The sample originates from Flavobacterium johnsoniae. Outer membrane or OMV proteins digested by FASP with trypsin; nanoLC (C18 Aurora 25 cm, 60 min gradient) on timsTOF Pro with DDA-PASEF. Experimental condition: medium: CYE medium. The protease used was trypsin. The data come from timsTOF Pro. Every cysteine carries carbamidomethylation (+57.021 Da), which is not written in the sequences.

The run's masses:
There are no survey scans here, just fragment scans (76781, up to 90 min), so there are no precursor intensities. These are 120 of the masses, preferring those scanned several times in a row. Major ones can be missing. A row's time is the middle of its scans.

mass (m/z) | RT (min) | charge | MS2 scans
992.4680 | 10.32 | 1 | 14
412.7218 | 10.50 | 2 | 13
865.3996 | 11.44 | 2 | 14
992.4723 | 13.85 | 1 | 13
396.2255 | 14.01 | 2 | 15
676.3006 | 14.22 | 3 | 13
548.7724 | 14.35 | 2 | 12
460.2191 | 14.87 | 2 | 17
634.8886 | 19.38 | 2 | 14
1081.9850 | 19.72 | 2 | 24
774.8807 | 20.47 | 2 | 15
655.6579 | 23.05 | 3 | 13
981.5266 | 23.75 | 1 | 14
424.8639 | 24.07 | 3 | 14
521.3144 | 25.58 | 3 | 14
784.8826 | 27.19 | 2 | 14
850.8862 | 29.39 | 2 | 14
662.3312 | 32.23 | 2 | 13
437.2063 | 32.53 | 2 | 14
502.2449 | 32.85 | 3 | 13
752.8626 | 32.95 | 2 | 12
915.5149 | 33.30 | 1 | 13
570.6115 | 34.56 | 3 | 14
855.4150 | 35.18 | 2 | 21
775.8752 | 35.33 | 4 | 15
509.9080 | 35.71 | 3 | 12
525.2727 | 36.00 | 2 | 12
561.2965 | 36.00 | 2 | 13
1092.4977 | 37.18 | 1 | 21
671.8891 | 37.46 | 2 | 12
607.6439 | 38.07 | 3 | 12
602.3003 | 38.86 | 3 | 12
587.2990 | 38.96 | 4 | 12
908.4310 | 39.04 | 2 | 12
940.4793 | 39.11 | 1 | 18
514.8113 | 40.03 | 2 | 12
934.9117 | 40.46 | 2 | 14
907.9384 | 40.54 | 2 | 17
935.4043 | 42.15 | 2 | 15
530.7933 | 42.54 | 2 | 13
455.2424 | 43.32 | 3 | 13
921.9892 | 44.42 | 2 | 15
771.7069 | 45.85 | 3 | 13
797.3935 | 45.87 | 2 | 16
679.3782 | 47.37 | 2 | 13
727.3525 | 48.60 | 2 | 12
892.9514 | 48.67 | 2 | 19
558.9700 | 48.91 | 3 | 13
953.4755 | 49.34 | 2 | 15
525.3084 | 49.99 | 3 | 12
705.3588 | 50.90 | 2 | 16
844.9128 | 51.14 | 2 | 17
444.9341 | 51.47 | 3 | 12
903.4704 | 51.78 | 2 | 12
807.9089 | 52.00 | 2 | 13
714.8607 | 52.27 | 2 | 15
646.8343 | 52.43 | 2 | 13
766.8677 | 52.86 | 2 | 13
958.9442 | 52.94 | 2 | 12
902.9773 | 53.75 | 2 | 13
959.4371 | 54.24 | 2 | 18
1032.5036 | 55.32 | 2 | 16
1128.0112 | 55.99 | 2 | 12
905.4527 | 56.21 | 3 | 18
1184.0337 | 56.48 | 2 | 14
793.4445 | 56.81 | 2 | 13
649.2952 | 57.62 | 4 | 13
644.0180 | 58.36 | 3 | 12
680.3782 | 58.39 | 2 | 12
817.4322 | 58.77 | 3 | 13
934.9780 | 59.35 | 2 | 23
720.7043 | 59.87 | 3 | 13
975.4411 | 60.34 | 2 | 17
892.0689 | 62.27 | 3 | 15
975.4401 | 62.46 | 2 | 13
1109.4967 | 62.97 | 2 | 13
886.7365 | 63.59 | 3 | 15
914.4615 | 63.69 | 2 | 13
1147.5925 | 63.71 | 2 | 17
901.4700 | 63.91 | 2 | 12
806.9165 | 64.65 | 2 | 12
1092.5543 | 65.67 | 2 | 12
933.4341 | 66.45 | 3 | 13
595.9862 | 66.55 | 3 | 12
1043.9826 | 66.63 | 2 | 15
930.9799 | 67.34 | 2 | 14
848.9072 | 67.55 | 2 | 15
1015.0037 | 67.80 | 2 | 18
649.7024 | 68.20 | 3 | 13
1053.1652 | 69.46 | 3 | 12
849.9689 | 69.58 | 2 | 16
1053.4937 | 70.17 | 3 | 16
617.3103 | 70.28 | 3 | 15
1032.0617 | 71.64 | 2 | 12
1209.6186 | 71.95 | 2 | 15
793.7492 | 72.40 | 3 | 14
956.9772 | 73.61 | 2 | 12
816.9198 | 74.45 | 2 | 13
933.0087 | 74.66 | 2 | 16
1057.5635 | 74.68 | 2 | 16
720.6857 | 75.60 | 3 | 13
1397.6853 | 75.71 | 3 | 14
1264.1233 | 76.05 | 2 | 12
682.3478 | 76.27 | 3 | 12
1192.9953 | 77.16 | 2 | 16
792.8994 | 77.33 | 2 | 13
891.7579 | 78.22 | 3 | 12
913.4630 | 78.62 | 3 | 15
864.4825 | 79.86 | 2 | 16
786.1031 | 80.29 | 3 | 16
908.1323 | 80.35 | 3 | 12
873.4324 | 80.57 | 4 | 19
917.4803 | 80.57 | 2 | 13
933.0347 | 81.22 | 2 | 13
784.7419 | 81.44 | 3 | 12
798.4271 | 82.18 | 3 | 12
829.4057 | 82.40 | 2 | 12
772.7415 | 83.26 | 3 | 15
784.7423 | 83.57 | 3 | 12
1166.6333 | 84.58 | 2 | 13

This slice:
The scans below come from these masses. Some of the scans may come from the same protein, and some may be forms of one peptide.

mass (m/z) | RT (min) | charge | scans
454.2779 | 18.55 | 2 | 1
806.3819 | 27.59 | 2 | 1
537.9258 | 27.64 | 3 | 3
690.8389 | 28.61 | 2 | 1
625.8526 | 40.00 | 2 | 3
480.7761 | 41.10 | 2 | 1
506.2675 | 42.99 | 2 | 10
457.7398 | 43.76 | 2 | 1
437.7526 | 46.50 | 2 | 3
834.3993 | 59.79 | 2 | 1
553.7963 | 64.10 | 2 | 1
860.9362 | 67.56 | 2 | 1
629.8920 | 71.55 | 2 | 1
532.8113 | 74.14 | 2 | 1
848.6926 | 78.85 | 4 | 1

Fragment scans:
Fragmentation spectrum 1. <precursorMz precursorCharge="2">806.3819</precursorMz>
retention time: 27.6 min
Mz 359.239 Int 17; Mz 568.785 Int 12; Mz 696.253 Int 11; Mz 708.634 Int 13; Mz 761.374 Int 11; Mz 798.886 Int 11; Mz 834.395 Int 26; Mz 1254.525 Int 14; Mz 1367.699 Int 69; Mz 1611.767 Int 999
What each peak is: 359.239 (y3) | 834.395 (y8) | 1367.699 (y12) | 1611.767 (p)
Proposed sequence: EDLTYRDTSGDIAR
ID confidence: 60%
Source protein: SusC-like TonB-dependent receptor (Fjoh_4671, A5FAV4), if the peptide is right

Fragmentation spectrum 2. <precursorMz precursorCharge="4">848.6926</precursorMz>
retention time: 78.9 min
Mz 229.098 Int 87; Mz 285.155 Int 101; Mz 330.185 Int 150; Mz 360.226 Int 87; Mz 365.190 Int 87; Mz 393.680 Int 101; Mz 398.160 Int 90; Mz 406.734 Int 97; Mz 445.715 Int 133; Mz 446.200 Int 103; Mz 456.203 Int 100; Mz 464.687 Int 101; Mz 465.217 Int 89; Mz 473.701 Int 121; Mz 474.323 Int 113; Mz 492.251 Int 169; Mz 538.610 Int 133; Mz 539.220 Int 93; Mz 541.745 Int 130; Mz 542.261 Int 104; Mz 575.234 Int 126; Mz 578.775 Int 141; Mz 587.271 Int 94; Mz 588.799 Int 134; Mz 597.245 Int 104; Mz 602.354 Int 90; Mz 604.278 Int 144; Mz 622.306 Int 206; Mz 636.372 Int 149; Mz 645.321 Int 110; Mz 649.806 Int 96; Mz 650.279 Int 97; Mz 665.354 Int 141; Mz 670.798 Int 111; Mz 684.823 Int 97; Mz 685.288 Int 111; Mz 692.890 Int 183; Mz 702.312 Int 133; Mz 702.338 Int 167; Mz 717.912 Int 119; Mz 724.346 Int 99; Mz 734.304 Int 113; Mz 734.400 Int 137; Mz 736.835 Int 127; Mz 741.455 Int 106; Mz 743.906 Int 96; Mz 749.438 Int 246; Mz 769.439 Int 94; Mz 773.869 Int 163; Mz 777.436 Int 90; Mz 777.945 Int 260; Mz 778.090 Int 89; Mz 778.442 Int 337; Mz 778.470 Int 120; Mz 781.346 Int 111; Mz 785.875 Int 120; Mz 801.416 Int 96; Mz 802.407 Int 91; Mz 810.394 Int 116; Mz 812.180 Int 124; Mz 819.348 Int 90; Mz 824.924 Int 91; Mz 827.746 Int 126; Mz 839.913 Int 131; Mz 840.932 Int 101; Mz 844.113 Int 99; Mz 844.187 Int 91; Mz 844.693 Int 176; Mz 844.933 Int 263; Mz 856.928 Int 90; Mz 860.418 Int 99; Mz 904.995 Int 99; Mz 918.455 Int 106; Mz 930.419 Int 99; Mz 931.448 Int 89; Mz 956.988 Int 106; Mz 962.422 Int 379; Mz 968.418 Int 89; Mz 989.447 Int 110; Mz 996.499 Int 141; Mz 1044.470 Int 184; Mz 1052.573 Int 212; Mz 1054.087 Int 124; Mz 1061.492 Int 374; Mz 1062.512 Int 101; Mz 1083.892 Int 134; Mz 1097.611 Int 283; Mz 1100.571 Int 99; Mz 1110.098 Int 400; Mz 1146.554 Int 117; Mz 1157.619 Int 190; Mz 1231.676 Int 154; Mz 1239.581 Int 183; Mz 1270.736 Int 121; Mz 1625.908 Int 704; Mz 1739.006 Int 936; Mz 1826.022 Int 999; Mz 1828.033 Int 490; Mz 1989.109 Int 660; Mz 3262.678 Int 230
What each peak is: 474.323 (y4) | 1270.736 (y11) | 692.890 (y12²⁺) | 749.438 (y13²⁺) | 777.945 (y14²⁺) | 1625.908 (y15) | 1739.006 (y16) | 1826.022 (y17) | 1989.109 (y18) | 1052.573 (y19²⁺) | 734.304 (b6) | 962.422 (b8) | 1061.492 (b9) | 702.338 (b12²⁺) | 769.439 (y14-NH3²⁺) | 904.995 (y17-NH3²⁺) | 1100.571 (y20-H2O²⁺) | 1157.619 (y21-NH3²⁺) | 1044.470 (b9-NH3) | 578.775 (b10-H2O²⁺) | 844.187 (p-H2O⁴⁺) | 285.155 (int GLN) | 778.442 (y14²⁺ iso1)
Proposed sequence: NFDKDNIDVLNN[Deamidated]YSIAGLNPDDIKDITILK
ID confidence: 45%
Next best: NFDKDNIDVLNNYSIAGLNPDDIKDITILK as its M+1 isotope, probability 40%; NFDKDNIDVLN[Deamidated]NYSIAGLNPDDIKDITILK, probability 5%
Source protein: SusC-like TonB-dependent receptor (Fjoh_4671, A5FAV4)

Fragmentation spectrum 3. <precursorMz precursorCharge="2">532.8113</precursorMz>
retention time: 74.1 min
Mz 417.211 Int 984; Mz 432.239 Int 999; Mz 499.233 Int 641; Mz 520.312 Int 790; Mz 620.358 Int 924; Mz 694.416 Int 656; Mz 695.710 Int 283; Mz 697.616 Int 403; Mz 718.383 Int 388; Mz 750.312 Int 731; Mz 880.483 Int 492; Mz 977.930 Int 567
What each peak is: 694.416 (y6) | 880.483 (y7) | 718.383 (b6) | 432.239 (y7-NH3²⁺)
Proposed sequence: ALWYLALSK
ID confidence: 90%
Source protein: Tetratricopeptide repeat protein (Fjoh_1276, A5FKG7)

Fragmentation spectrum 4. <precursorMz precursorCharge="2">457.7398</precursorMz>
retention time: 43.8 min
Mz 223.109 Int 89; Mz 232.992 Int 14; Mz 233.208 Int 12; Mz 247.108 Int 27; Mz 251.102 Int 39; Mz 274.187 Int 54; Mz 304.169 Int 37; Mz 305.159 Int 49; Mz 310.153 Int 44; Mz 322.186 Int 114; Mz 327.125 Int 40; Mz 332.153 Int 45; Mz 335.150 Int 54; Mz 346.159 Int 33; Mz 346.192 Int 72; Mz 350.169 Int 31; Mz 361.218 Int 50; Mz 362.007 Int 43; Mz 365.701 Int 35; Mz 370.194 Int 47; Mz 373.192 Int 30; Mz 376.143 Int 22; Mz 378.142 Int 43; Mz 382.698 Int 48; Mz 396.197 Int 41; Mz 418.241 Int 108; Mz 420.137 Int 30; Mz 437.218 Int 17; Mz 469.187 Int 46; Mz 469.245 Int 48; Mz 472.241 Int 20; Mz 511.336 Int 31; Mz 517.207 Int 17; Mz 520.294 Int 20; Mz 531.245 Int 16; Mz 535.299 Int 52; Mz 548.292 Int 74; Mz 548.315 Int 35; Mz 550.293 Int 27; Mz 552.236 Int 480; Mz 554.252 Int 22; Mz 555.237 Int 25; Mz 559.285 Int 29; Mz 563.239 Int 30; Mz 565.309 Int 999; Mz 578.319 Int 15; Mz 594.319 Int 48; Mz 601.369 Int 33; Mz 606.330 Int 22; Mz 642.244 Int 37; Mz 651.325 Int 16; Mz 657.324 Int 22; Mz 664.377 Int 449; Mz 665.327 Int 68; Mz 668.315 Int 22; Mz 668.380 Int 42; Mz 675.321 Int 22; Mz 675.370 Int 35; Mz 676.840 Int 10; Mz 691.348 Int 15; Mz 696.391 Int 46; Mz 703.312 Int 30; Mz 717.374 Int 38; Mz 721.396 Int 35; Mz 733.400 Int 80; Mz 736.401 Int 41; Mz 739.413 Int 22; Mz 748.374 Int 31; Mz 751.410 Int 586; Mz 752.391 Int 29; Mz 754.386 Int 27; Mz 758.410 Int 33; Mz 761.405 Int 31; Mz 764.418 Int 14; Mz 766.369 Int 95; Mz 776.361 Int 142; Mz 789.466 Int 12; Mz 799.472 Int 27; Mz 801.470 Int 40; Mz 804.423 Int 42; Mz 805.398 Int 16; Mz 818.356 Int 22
What each peak is: 274.187 (y2) | 361.218 (y3) | 418.241 (y4) | 565.309 (y5) | 664.377 (y6) | 751.410 (y7) | 251.102 (b2) | 350.169 (b3) | 733.400 (y7-H2O) | 223.109 (a2)
Proposed sequence: YSVFGSVR
ID confidence: 99%
Source protein: SusC-like TonB-dependent receptor (Fjoh_4671, A5FAV4)

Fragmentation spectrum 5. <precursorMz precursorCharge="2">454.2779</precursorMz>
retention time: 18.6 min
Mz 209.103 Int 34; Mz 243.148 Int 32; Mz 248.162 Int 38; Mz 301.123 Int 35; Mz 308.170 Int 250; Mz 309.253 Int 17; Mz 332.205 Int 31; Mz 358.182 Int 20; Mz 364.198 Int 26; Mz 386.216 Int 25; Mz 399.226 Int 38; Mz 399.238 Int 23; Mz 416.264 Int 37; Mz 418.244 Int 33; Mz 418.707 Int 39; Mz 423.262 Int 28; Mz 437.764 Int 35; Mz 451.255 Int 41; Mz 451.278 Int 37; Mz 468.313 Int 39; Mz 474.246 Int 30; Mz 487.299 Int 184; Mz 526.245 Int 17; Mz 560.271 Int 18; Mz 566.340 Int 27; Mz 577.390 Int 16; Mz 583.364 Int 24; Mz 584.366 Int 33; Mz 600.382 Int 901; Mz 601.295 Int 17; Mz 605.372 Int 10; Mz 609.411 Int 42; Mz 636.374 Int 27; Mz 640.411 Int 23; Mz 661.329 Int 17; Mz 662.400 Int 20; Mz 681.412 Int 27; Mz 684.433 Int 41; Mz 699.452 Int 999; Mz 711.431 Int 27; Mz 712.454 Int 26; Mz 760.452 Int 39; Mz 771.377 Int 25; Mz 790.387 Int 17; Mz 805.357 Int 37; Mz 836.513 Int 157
What each peak is: 416.264 (y3) | 487.299 (y4) | 600.382 (y5) | 699.452 (y6) | 836.513 (y7) | 209.103 (b2) | 308.170 (b3) | 605.372 (b6) | 399.238 (y3-NH3) | 583.364 (y5-NH3)
Proposed sequence: AHVIALQR
ID confidence: 99%
Source protein: UDP-glucose 4-epimerase (Fjoh_1728, A5FJ52)

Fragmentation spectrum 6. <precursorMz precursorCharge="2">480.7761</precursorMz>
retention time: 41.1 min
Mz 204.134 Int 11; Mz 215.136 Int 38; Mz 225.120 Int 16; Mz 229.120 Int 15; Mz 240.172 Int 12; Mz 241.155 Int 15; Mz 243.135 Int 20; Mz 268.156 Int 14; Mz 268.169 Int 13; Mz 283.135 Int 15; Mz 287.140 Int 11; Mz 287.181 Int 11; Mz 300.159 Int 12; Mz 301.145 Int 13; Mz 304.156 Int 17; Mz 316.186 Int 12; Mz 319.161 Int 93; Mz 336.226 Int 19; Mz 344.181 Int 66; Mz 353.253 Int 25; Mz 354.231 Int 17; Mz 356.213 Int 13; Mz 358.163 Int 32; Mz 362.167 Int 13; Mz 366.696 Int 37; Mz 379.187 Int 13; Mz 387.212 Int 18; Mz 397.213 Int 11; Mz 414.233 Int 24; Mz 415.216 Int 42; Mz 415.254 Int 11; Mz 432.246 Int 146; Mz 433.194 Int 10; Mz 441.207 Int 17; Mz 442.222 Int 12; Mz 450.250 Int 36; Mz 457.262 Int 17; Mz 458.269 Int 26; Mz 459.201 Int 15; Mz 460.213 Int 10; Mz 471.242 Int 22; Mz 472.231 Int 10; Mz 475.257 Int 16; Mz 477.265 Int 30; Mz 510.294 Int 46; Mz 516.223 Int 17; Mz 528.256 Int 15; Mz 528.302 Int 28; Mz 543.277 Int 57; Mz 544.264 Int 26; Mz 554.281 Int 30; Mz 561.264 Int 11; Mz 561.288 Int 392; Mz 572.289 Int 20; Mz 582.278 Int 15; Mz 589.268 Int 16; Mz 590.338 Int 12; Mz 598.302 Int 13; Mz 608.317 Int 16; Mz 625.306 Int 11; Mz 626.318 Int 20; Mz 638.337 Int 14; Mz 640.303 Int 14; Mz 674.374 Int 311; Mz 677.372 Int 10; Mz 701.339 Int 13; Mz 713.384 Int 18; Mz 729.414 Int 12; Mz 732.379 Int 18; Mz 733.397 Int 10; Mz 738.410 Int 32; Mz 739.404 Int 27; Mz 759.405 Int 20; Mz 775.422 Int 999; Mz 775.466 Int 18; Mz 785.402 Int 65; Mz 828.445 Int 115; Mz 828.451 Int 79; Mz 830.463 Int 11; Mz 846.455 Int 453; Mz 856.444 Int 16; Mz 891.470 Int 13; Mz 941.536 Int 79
What each peak is: none
Proposed sequence: none found
A peptide near this m/z would explain some peaks: IATLEIDGK (2+), giving 204.134 (y2) | 319.161 (y3) | 432.246 (y4) | 528.302 (b5) | 561.288 (y5) | 674.374 (y6) | 775.422 (y7) | 846.455 (y8)

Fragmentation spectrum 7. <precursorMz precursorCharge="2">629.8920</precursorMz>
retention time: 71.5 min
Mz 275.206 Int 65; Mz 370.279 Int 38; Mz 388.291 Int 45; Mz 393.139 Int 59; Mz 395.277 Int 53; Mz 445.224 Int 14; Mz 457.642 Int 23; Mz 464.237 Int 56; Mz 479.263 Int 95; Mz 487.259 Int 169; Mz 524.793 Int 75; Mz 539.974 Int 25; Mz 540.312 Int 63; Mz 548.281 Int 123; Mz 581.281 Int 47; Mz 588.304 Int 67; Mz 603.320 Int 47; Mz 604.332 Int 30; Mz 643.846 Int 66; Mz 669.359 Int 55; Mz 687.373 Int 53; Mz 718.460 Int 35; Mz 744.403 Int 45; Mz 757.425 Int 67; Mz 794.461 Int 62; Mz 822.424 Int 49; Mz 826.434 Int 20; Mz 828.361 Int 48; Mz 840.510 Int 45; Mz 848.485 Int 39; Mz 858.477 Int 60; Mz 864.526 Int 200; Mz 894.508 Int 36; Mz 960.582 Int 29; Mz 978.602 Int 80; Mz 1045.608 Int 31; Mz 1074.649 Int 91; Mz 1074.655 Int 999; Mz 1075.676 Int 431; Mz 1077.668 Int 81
What each peak is: 275.206 (y2) | 388.291 (y3) | 864.526 (y7) | 1074.655 (y9) | 370.279 (y3-H2O) | 960.582 (y8-NH3) | 588.304 (int PLFET) | 687.373 (int PLFETV)
Proposed sequence: AIPLFETVLKK
ID confidence: 90%
Source protein: Tetratricopeptide repeat protein (Fjoh_1276, A5FKG7)

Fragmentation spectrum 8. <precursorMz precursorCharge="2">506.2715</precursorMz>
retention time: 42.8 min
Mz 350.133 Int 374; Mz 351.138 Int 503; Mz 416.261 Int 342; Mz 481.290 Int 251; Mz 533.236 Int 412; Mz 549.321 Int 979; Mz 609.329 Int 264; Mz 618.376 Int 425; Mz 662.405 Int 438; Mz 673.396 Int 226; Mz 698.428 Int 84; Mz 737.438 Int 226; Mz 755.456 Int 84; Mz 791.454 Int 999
What each peak is: 549.321 (y5) | 662.405 (y6) | 791.454 (y7) | 350.133 (b3)
Proposed sequence: GYEITLSTK
ID confidence: 90%
Source protein: SusC-like TonB-dependent receptor (Fjoh_4671, A5FAV4)

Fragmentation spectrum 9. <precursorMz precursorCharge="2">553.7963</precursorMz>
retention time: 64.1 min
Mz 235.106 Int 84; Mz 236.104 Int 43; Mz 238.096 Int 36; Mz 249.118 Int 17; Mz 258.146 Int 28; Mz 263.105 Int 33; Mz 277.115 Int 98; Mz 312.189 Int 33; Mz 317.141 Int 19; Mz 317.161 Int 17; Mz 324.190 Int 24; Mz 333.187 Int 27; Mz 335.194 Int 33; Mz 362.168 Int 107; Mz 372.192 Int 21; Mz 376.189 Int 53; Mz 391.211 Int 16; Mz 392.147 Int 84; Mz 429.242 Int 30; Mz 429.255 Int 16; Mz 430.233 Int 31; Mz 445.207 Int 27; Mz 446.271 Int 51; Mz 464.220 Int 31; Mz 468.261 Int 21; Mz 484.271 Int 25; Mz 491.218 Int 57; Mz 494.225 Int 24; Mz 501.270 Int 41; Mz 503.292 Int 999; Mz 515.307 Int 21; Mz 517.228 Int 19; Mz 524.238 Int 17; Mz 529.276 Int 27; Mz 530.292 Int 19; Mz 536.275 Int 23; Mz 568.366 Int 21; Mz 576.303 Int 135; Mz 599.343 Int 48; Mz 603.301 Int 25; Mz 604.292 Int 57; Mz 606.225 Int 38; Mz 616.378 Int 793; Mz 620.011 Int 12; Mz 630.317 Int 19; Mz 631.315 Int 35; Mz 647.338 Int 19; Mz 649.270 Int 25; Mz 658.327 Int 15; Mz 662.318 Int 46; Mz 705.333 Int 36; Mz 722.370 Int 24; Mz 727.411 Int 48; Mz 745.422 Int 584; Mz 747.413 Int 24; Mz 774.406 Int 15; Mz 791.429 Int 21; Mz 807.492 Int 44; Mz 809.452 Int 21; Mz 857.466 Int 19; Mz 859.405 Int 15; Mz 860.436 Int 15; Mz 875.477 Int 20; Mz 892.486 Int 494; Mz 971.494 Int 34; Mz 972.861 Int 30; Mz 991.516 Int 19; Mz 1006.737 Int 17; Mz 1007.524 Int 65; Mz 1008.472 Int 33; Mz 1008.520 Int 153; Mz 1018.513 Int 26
What each peak is: 333.187 (y3) | 446.271 (y4) | 503.292 (y5) | 616.378 (y6) | 745.422 (y7) | 892.486 (y8) | 1007.524 (y9) | 362.168 (b3) | 491.218 (b4) | 604.292 (b5) | 774.406 (b7) | 429.242 (y4-NH3) | 599.343 (y6-NH3) | 727.411 (y7-H2O) | 875.477 (y8-NH3) | 576.303 (a5) | 277.115 (int FE) | 392.147 (int DFE)
Proposed sequence: VDFELGLASR
ID confidence: 99%
Source protein: SusC-like TonB-dependent receptor (Fjoh_4671, A5FAV4)

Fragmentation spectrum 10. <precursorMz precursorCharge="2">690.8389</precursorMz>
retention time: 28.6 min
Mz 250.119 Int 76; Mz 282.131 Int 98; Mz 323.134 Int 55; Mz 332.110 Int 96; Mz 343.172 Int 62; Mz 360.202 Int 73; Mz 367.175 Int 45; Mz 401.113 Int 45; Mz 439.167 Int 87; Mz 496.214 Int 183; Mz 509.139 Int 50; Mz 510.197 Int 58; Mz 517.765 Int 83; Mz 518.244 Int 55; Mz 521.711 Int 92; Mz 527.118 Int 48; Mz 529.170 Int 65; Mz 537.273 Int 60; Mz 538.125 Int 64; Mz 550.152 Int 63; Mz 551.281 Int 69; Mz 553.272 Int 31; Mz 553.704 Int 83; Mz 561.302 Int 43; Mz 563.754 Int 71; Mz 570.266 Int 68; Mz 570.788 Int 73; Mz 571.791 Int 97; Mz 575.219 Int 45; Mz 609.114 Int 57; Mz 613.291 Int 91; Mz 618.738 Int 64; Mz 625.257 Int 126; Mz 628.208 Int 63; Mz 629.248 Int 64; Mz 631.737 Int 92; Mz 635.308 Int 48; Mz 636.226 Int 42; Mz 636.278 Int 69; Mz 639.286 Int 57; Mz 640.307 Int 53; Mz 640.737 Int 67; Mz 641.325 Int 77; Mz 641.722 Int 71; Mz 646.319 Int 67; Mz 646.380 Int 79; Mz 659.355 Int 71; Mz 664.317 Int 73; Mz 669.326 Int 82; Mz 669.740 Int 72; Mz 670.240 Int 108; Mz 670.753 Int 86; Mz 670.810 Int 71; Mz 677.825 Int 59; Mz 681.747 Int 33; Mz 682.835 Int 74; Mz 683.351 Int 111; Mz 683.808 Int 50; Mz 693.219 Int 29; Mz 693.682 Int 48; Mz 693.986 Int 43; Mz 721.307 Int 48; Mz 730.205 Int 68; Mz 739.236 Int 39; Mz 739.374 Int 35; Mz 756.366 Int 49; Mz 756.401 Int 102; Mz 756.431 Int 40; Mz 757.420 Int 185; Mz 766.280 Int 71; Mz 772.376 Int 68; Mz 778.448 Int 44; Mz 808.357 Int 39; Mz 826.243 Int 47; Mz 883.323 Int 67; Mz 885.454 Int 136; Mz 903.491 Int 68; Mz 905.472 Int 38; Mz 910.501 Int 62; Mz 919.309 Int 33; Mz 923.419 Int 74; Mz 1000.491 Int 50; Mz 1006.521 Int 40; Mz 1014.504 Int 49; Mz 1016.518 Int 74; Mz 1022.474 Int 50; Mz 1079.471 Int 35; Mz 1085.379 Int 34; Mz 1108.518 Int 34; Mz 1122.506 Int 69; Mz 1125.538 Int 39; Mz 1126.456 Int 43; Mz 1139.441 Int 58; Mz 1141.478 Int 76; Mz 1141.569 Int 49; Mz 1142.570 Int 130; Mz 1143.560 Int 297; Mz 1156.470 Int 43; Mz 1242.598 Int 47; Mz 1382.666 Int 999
What each peak is: 360.202 (y3) | 659.355 (y5) | 756.401 (y6) | 885.454 (y7) | 1014.504 (y8) | 1142.570 (y9) | 571.791 (y9²⁺) | 640.307 (y10²⁺) | 367.175 (b3) | 496.214 (b4) | 625.257 (b5) | 343.172 (y3-NH3) | 1125.538 (y9-NH3)
Proposed sequence: THQEEPWINAR
ID confidence: 99%
Source protein: Uncharacterized phage-associated protein (Fjoh_0921, A5FLG2)

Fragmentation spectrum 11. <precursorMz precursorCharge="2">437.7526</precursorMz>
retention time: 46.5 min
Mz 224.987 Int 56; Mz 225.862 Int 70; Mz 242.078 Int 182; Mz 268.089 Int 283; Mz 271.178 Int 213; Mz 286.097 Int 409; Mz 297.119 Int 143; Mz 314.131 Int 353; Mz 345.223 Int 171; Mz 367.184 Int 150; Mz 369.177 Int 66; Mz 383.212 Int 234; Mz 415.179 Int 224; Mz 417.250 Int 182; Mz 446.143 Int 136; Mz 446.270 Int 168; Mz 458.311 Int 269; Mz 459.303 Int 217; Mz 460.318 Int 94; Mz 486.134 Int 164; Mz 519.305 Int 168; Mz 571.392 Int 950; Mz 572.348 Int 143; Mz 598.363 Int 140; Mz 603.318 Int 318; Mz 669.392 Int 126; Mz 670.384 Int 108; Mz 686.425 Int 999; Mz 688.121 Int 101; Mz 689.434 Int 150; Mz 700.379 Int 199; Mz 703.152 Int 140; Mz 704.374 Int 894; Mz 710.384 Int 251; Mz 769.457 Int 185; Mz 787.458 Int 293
What each peak is: 345.223 (y3) | 458.311 (y4) | 571.392 (y5) | 686.425 (y6) | 787.458 (y7) | 700.379 (b7) | 271.178 (y2-NH3) | 669.392 (y6-NH3) | 769.457 (y7-H2O)
Proposed sequence: STDLIGLR
ID confidence: 99%
Source protein: SusC-like TonB-dependent receptor (Fjoh_4671, A5FAV4)

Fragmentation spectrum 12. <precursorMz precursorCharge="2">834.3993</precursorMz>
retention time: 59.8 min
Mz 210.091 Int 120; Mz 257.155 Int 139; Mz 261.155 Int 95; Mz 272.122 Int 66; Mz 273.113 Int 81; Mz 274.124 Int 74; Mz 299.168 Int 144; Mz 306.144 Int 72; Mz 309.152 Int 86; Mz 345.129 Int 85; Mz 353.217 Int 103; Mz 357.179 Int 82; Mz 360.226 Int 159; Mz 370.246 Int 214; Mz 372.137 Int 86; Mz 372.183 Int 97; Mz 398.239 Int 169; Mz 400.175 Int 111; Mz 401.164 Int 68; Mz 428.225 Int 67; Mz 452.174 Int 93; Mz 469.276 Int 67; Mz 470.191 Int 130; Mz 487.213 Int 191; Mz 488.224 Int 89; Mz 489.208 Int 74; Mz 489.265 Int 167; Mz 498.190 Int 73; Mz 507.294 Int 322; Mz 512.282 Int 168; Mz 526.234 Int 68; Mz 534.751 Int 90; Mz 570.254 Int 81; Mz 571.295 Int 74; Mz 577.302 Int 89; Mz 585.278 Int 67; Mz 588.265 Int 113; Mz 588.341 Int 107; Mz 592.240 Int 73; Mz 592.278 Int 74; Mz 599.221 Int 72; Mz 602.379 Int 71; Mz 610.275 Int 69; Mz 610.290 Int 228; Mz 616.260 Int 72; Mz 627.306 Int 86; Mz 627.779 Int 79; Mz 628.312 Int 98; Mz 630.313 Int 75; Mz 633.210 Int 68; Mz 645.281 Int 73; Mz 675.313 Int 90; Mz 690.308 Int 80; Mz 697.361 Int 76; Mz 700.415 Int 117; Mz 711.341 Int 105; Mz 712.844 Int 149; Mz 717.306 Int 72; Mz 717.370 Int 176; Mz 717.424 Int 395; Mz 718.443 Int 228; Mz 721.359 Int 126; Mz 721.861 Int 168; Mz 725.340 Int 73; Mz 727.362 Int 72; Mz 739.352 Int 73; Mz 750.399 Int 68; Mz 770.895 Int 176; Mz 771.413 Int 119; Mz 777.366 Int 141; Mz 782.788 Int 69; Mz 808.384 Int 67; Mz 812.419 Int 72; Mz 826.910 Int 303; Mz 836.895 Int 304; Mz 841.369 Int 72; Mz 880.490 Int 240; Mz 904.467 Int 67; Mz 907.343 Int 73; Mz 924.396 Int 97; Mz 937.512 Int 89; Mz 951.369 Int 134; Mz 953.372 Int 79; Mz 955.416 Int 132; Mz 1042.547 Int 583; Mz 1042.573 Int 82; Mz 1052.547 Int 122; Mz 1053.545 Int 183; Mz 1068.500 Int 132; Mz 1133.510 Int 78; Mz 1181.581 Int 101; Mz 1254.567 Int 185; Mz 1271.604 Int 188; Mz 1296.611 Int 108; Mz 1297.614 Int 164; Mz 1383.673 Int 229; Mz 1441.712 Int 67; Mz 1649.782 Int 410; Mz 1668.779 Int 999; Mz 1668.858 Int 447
What each peak is: 261.155 (y2) | 360.226 (y3) | 507.294 (y4) | 717.424 (y6) | 880.490 (y7) | 937.512 (y8) | 1052.547 (y9) | 1181.581 (y10) | 1296.611 (y11) | 372.183 (b4) | 487.213 (b5) | 616.260 (b6) | 951.369 (b9) | 470.191 (b5-NH3) | 599.221 (b6-NH3) | 588.265 (a6) | 1297.614 (y11 iso1)
Proposed sequence: TNGVDEN[Deamidated]GYPLFVNK
ID confidence: 99%
Source protein: SusC-like TonB-dependent receptor (Fjoh_4671, A5FAV4)

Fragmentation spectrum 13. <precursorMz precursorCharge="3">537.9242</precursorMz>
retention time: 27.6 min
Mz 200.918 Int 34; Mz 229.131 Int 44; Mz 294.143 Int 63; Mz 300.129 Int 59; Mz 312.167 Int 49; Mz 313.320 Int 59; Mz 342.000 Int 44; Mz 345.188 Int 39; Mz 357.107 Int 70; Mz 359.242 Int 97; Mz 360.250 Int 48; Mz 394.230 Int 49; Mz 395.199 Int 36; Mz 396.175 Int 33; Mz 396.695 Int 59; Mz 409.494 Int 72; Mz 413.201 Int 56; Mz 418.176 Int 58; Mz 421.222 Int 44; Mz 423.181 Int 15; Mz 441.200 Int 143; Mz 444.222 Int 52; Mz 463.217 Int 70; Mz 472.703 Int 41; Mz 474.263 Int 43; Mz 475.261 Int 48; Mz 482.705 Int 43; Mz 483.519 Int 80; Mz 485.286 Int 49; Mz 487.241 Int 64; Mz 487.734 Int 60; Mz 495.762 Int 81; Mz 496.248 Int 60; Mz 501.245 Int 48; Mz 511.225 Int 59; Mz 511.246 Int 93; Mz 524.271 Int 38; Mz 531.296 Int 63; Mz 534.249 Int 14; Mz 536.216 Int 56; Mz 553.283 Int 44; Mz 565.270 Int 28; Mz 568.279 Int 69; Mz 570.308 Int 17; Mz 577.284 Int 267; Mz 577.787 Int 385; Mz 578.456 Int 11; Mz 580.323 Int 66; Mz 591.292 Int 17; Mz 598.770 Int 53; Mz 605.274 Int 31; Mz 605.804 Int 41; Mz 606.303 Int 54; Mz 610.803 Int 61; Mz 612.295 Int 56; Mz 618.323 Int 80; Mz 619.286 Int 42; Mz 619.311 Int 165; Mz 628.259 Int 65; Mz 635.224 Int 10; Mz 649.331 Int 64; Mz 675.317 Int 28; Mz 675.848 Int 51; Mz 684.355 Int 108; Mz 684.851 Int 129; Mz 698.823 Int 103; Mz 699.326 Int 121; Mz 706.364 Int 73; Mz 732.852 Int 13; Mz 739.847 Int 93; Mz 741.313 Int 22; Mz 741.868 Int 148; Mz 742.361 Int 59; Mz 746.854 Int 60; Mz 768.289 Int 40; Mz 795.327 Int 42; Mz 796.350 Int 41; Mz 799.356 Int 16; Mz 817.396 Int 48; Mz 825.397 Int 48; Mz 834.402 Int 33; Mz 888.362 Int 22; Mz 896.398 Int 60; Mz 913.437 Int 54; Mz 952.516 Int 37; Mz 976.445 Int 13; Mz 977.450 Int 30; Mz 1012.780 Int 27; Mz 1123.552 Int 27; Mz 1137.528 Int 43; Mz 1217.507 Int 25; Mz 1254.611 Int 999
What each peak is: 359.242 (y3) | 474.263 (y4) | 531.296 (y5) | 618.323 (y6) | 834.402 (y8) | 495.762 (y9²⁺) | 577.284 (y10²⁺) | 1254.611 (y11) | 684.355 (y12²⁺) | 741.868 (y13²⁺) | 229.131 (y2-NH3) | 487.241 (y9-NH3²⁺) | 568.279 (y10-H2O²⁺) | 675.848 (y12-NH3²⁺) | 732.852 (y13-H2O²⁺) | 441.200 (b4-H2O) | 976.445 (b8-H2O) | 421.222 (int TYR) | 684.851 (y12²⁺ iso1)
Proposed sequence: EDLTYRDTSGDIAR
ID confidence: 99%
Source protein: SusC-like TonB-dependent receptor (Fjoh_4671, A5FAV4)

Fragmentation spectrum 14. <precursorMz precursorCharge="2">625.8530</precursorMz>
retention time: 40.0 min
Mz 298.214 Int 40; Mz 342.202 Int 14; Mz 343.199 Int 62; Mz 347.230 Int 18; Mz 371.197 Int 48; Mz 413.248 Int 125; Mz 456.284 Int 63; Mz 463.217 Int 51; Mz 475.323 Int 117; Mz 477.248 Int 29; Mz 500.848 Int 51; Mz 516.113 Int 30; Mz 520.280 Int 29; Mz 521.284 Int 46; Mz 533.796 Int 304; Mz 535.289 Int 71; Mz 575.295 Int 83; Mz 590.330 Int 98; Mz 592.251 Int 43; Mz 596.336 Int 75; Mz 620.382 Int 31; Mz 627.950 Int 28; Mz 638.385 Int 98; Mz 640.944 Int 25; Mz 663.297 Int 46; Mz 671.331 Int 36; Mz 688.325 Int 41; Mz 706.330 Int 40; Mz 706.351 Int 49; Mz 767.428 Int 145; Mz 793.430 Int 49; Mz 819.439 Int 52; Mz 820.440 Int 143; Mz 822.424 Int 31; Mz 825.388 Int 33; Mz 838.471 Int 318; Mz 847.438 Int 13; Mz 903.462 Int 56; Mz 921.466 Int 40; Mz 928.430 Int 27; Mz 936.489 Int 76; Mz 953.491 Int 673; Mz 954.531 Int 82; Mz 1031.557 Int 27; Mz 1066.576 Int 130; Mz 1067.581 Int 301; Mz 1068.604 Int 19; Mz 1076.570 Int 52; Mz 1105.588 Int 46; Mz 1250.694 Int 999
What each peak is: 347.230 (y3) | 475.323 (y4) | 638.385 (y5) | 767.428 (y6) | 838.471 (y7) | 953.491 (y8) | 477.248 (y8²⁺) | 1066.576 (y9) | 533.796 (y9²⁺) | 590.330 (y10²⁺) | 298.214 (b3) | 620.382 (y5-H2O) | 820.440 (y7-H2O) | 1250.694 (p) | 342.202 (int LLD) | 520.280 (int EYKV)
Proposed sequence: ALLDAEYKVTK
ID confidence: 99%
Source protein: SusC-like TonB-dependent receptor (Fjoh_4671, A5FAV4)

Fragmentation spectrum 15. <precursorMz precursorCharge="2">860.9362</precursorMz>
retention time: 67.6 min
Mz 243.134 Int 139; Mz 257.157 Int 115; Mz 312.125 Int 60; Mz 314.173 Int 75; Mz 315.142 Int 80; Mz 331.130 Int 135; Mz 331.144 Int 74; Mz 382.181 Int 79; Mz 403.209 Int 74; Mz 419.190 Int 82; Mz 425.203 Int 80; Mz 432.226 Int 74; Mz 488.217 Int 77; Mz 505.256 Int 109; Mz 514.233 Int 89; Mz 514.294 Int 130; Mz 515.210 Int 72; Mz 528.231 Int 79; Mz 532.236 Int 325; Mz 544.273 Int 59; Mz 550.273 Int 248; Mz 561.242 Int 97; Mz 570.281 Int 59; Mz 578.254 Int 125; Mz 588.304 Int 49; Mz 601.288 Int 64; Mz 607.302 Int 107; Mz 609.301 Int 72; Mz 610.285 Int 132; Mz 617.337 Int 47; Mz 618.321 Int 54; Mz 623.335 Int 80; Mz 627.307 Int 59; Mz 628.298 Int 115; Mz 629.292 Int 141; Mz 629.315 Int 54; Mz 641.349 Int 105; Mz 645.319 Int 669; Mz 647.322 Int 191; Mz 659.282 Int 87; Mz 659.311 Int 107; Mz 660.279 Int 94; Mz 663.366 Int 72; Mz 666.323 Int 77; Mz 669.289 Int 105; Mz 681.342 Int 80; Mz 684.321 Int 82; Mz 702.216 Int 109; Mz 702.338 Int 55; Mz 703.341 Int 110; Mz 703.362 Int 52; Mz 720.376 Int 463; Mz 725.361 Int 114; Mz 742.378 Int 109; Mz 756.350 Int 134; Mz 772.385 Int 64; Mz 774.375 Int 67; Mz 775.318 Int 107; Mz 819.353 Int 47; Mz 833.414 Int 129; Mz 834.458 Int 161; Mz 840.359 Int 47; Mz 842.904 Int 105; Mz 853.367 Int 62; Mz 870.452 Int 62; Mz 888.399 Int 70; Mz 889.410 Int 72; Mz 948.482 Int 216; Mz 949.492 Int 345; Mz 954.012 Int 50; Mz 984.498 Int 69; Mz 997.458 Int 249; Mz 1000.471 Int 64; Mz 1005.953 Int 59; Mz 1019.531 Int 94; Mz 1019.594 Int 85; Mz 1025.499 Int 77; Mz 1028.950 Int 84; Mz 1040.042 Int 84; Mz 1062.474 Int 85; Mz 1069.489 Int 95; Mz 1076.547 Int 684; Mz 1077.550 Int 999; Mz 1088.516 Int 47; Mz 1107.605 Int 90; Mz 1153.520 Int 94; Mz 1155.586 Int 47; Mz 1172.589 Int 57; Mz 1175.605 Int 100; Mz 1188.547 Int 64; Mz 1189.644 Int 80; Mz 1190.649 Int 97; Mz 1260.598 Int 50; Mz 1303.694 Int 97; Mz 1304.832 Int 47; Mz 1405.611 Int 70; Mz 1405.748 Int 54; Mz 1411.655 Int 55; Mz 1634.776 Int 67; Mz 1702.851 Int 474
What each peak is: 403.209 (y3) | 550.273 (y4) | 663.366 (y5) | 720.376 (y6) | 948.482 (y8) | 1019.531 (y9) | 1076.547 (y10) | 1189.644 (y11) | 1303.694 (y12) | 532.236 (b5) | 645.319 (b6) | 702.338 (b7) | 888.399 (b9) | 703.362 (y6-NH3) | 1172.589 (y11-NH3) | 514.233 (b5-H2O) | 515.210 (b5-NH3) | 627.307 (b6-H2O) | 628.298 (b6-NH3) | 684.321 (b7-H2O) | 756.350 (b8-NH3) | 432.226 (int GLFN) | 889.410 (b9 iso1) | 1190.649 (y11 iso1)
Proposed sequence: TTNTNIGADIGLFNNR
ID confidence: 99%
Source protein: SusC-like TonB-dependent receptor (Fjoh_4671, A5FAV4)

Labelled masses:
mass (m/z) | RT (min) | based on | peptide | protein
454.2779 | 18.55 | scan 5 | AHVIALQR | UDP-glucose 4-epimerase (A5FJ52)
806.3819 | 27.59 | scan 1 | EDLTYRDTSGDIAR (uncertain) | SusC-like TonB-dependent receptor (A5FAV4), if the peptide is right
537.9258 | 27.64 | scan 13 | EDLTYRDTSGDIAR | SusC-like TonB-dependent receptor (A5FAV4)
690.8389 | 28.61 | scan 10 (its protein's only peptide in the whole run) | THQEEPWINAR | Uncharacterized phage-associated protein (A5FLG2) (rests on one peptide)
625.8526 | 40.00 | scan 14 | ALLDAEYKVTK | SusC-like TonB-dependent receptor (A5FAV4)
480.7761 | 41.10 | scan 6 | not assigned | -
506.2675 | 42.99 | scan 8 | GYEITLSTK | SusC-like TonB-dependent receptor (A5FAV4)
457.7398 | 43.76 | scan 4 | YSVFGSVR | SusC-like TonB-dependent receptor (A5FAV4)
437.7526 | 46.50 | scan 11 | STDLIGLR | SusC-like TonB-dependent receptor (A5FAV4)
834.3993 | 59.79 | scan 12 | TNGVDEN[Deamidated]GYPLFVNK | SusC-like TonB-dependent receptor (A5FAV4)
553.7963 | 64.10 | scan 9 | VDFELGLASR | SusC-like TonB-dependent receptor (A5FAV4)
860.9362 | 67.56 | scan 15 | TTNTNIGADIGLFNNR | SusC-like TonB-dependent receptor (A5FAV4)
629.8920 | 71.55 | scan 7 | AIPLFETVLKK | Tetratricopeptide repeat protein (A5FKG7)
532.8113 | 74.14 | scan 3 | ALWYLALSK | Tetratricopeptide repeat protein (A5FKG7)
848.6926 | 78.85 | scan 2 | NFDKDNIDVLNN[Deamidated]YSIAGLNPDDIKDITILK (modification uncertain) | SusC-like TonB-dependent receptor (A5FAV4)

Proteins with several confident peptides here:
- Scans 2, 4, 8, 9, 11, 12, 13, 14 and 15: 9 peptides of SusC-like TonB-dependent receptor (Fjoh_4671, A5FAV4). These scans cover residues 209-238, 295-318, 499-509, 662-669, 764-779, 791-798, 820-828 and 877-891 of its 1111 residues. Scan 1 may belong here too.
- Scans 3 and 7: 2 peptides of Tetratricopeptide repeat protein (Fjoh_1276, A5FKG7). These scans cover residues 147-157 and 198-206 of its 240 residues.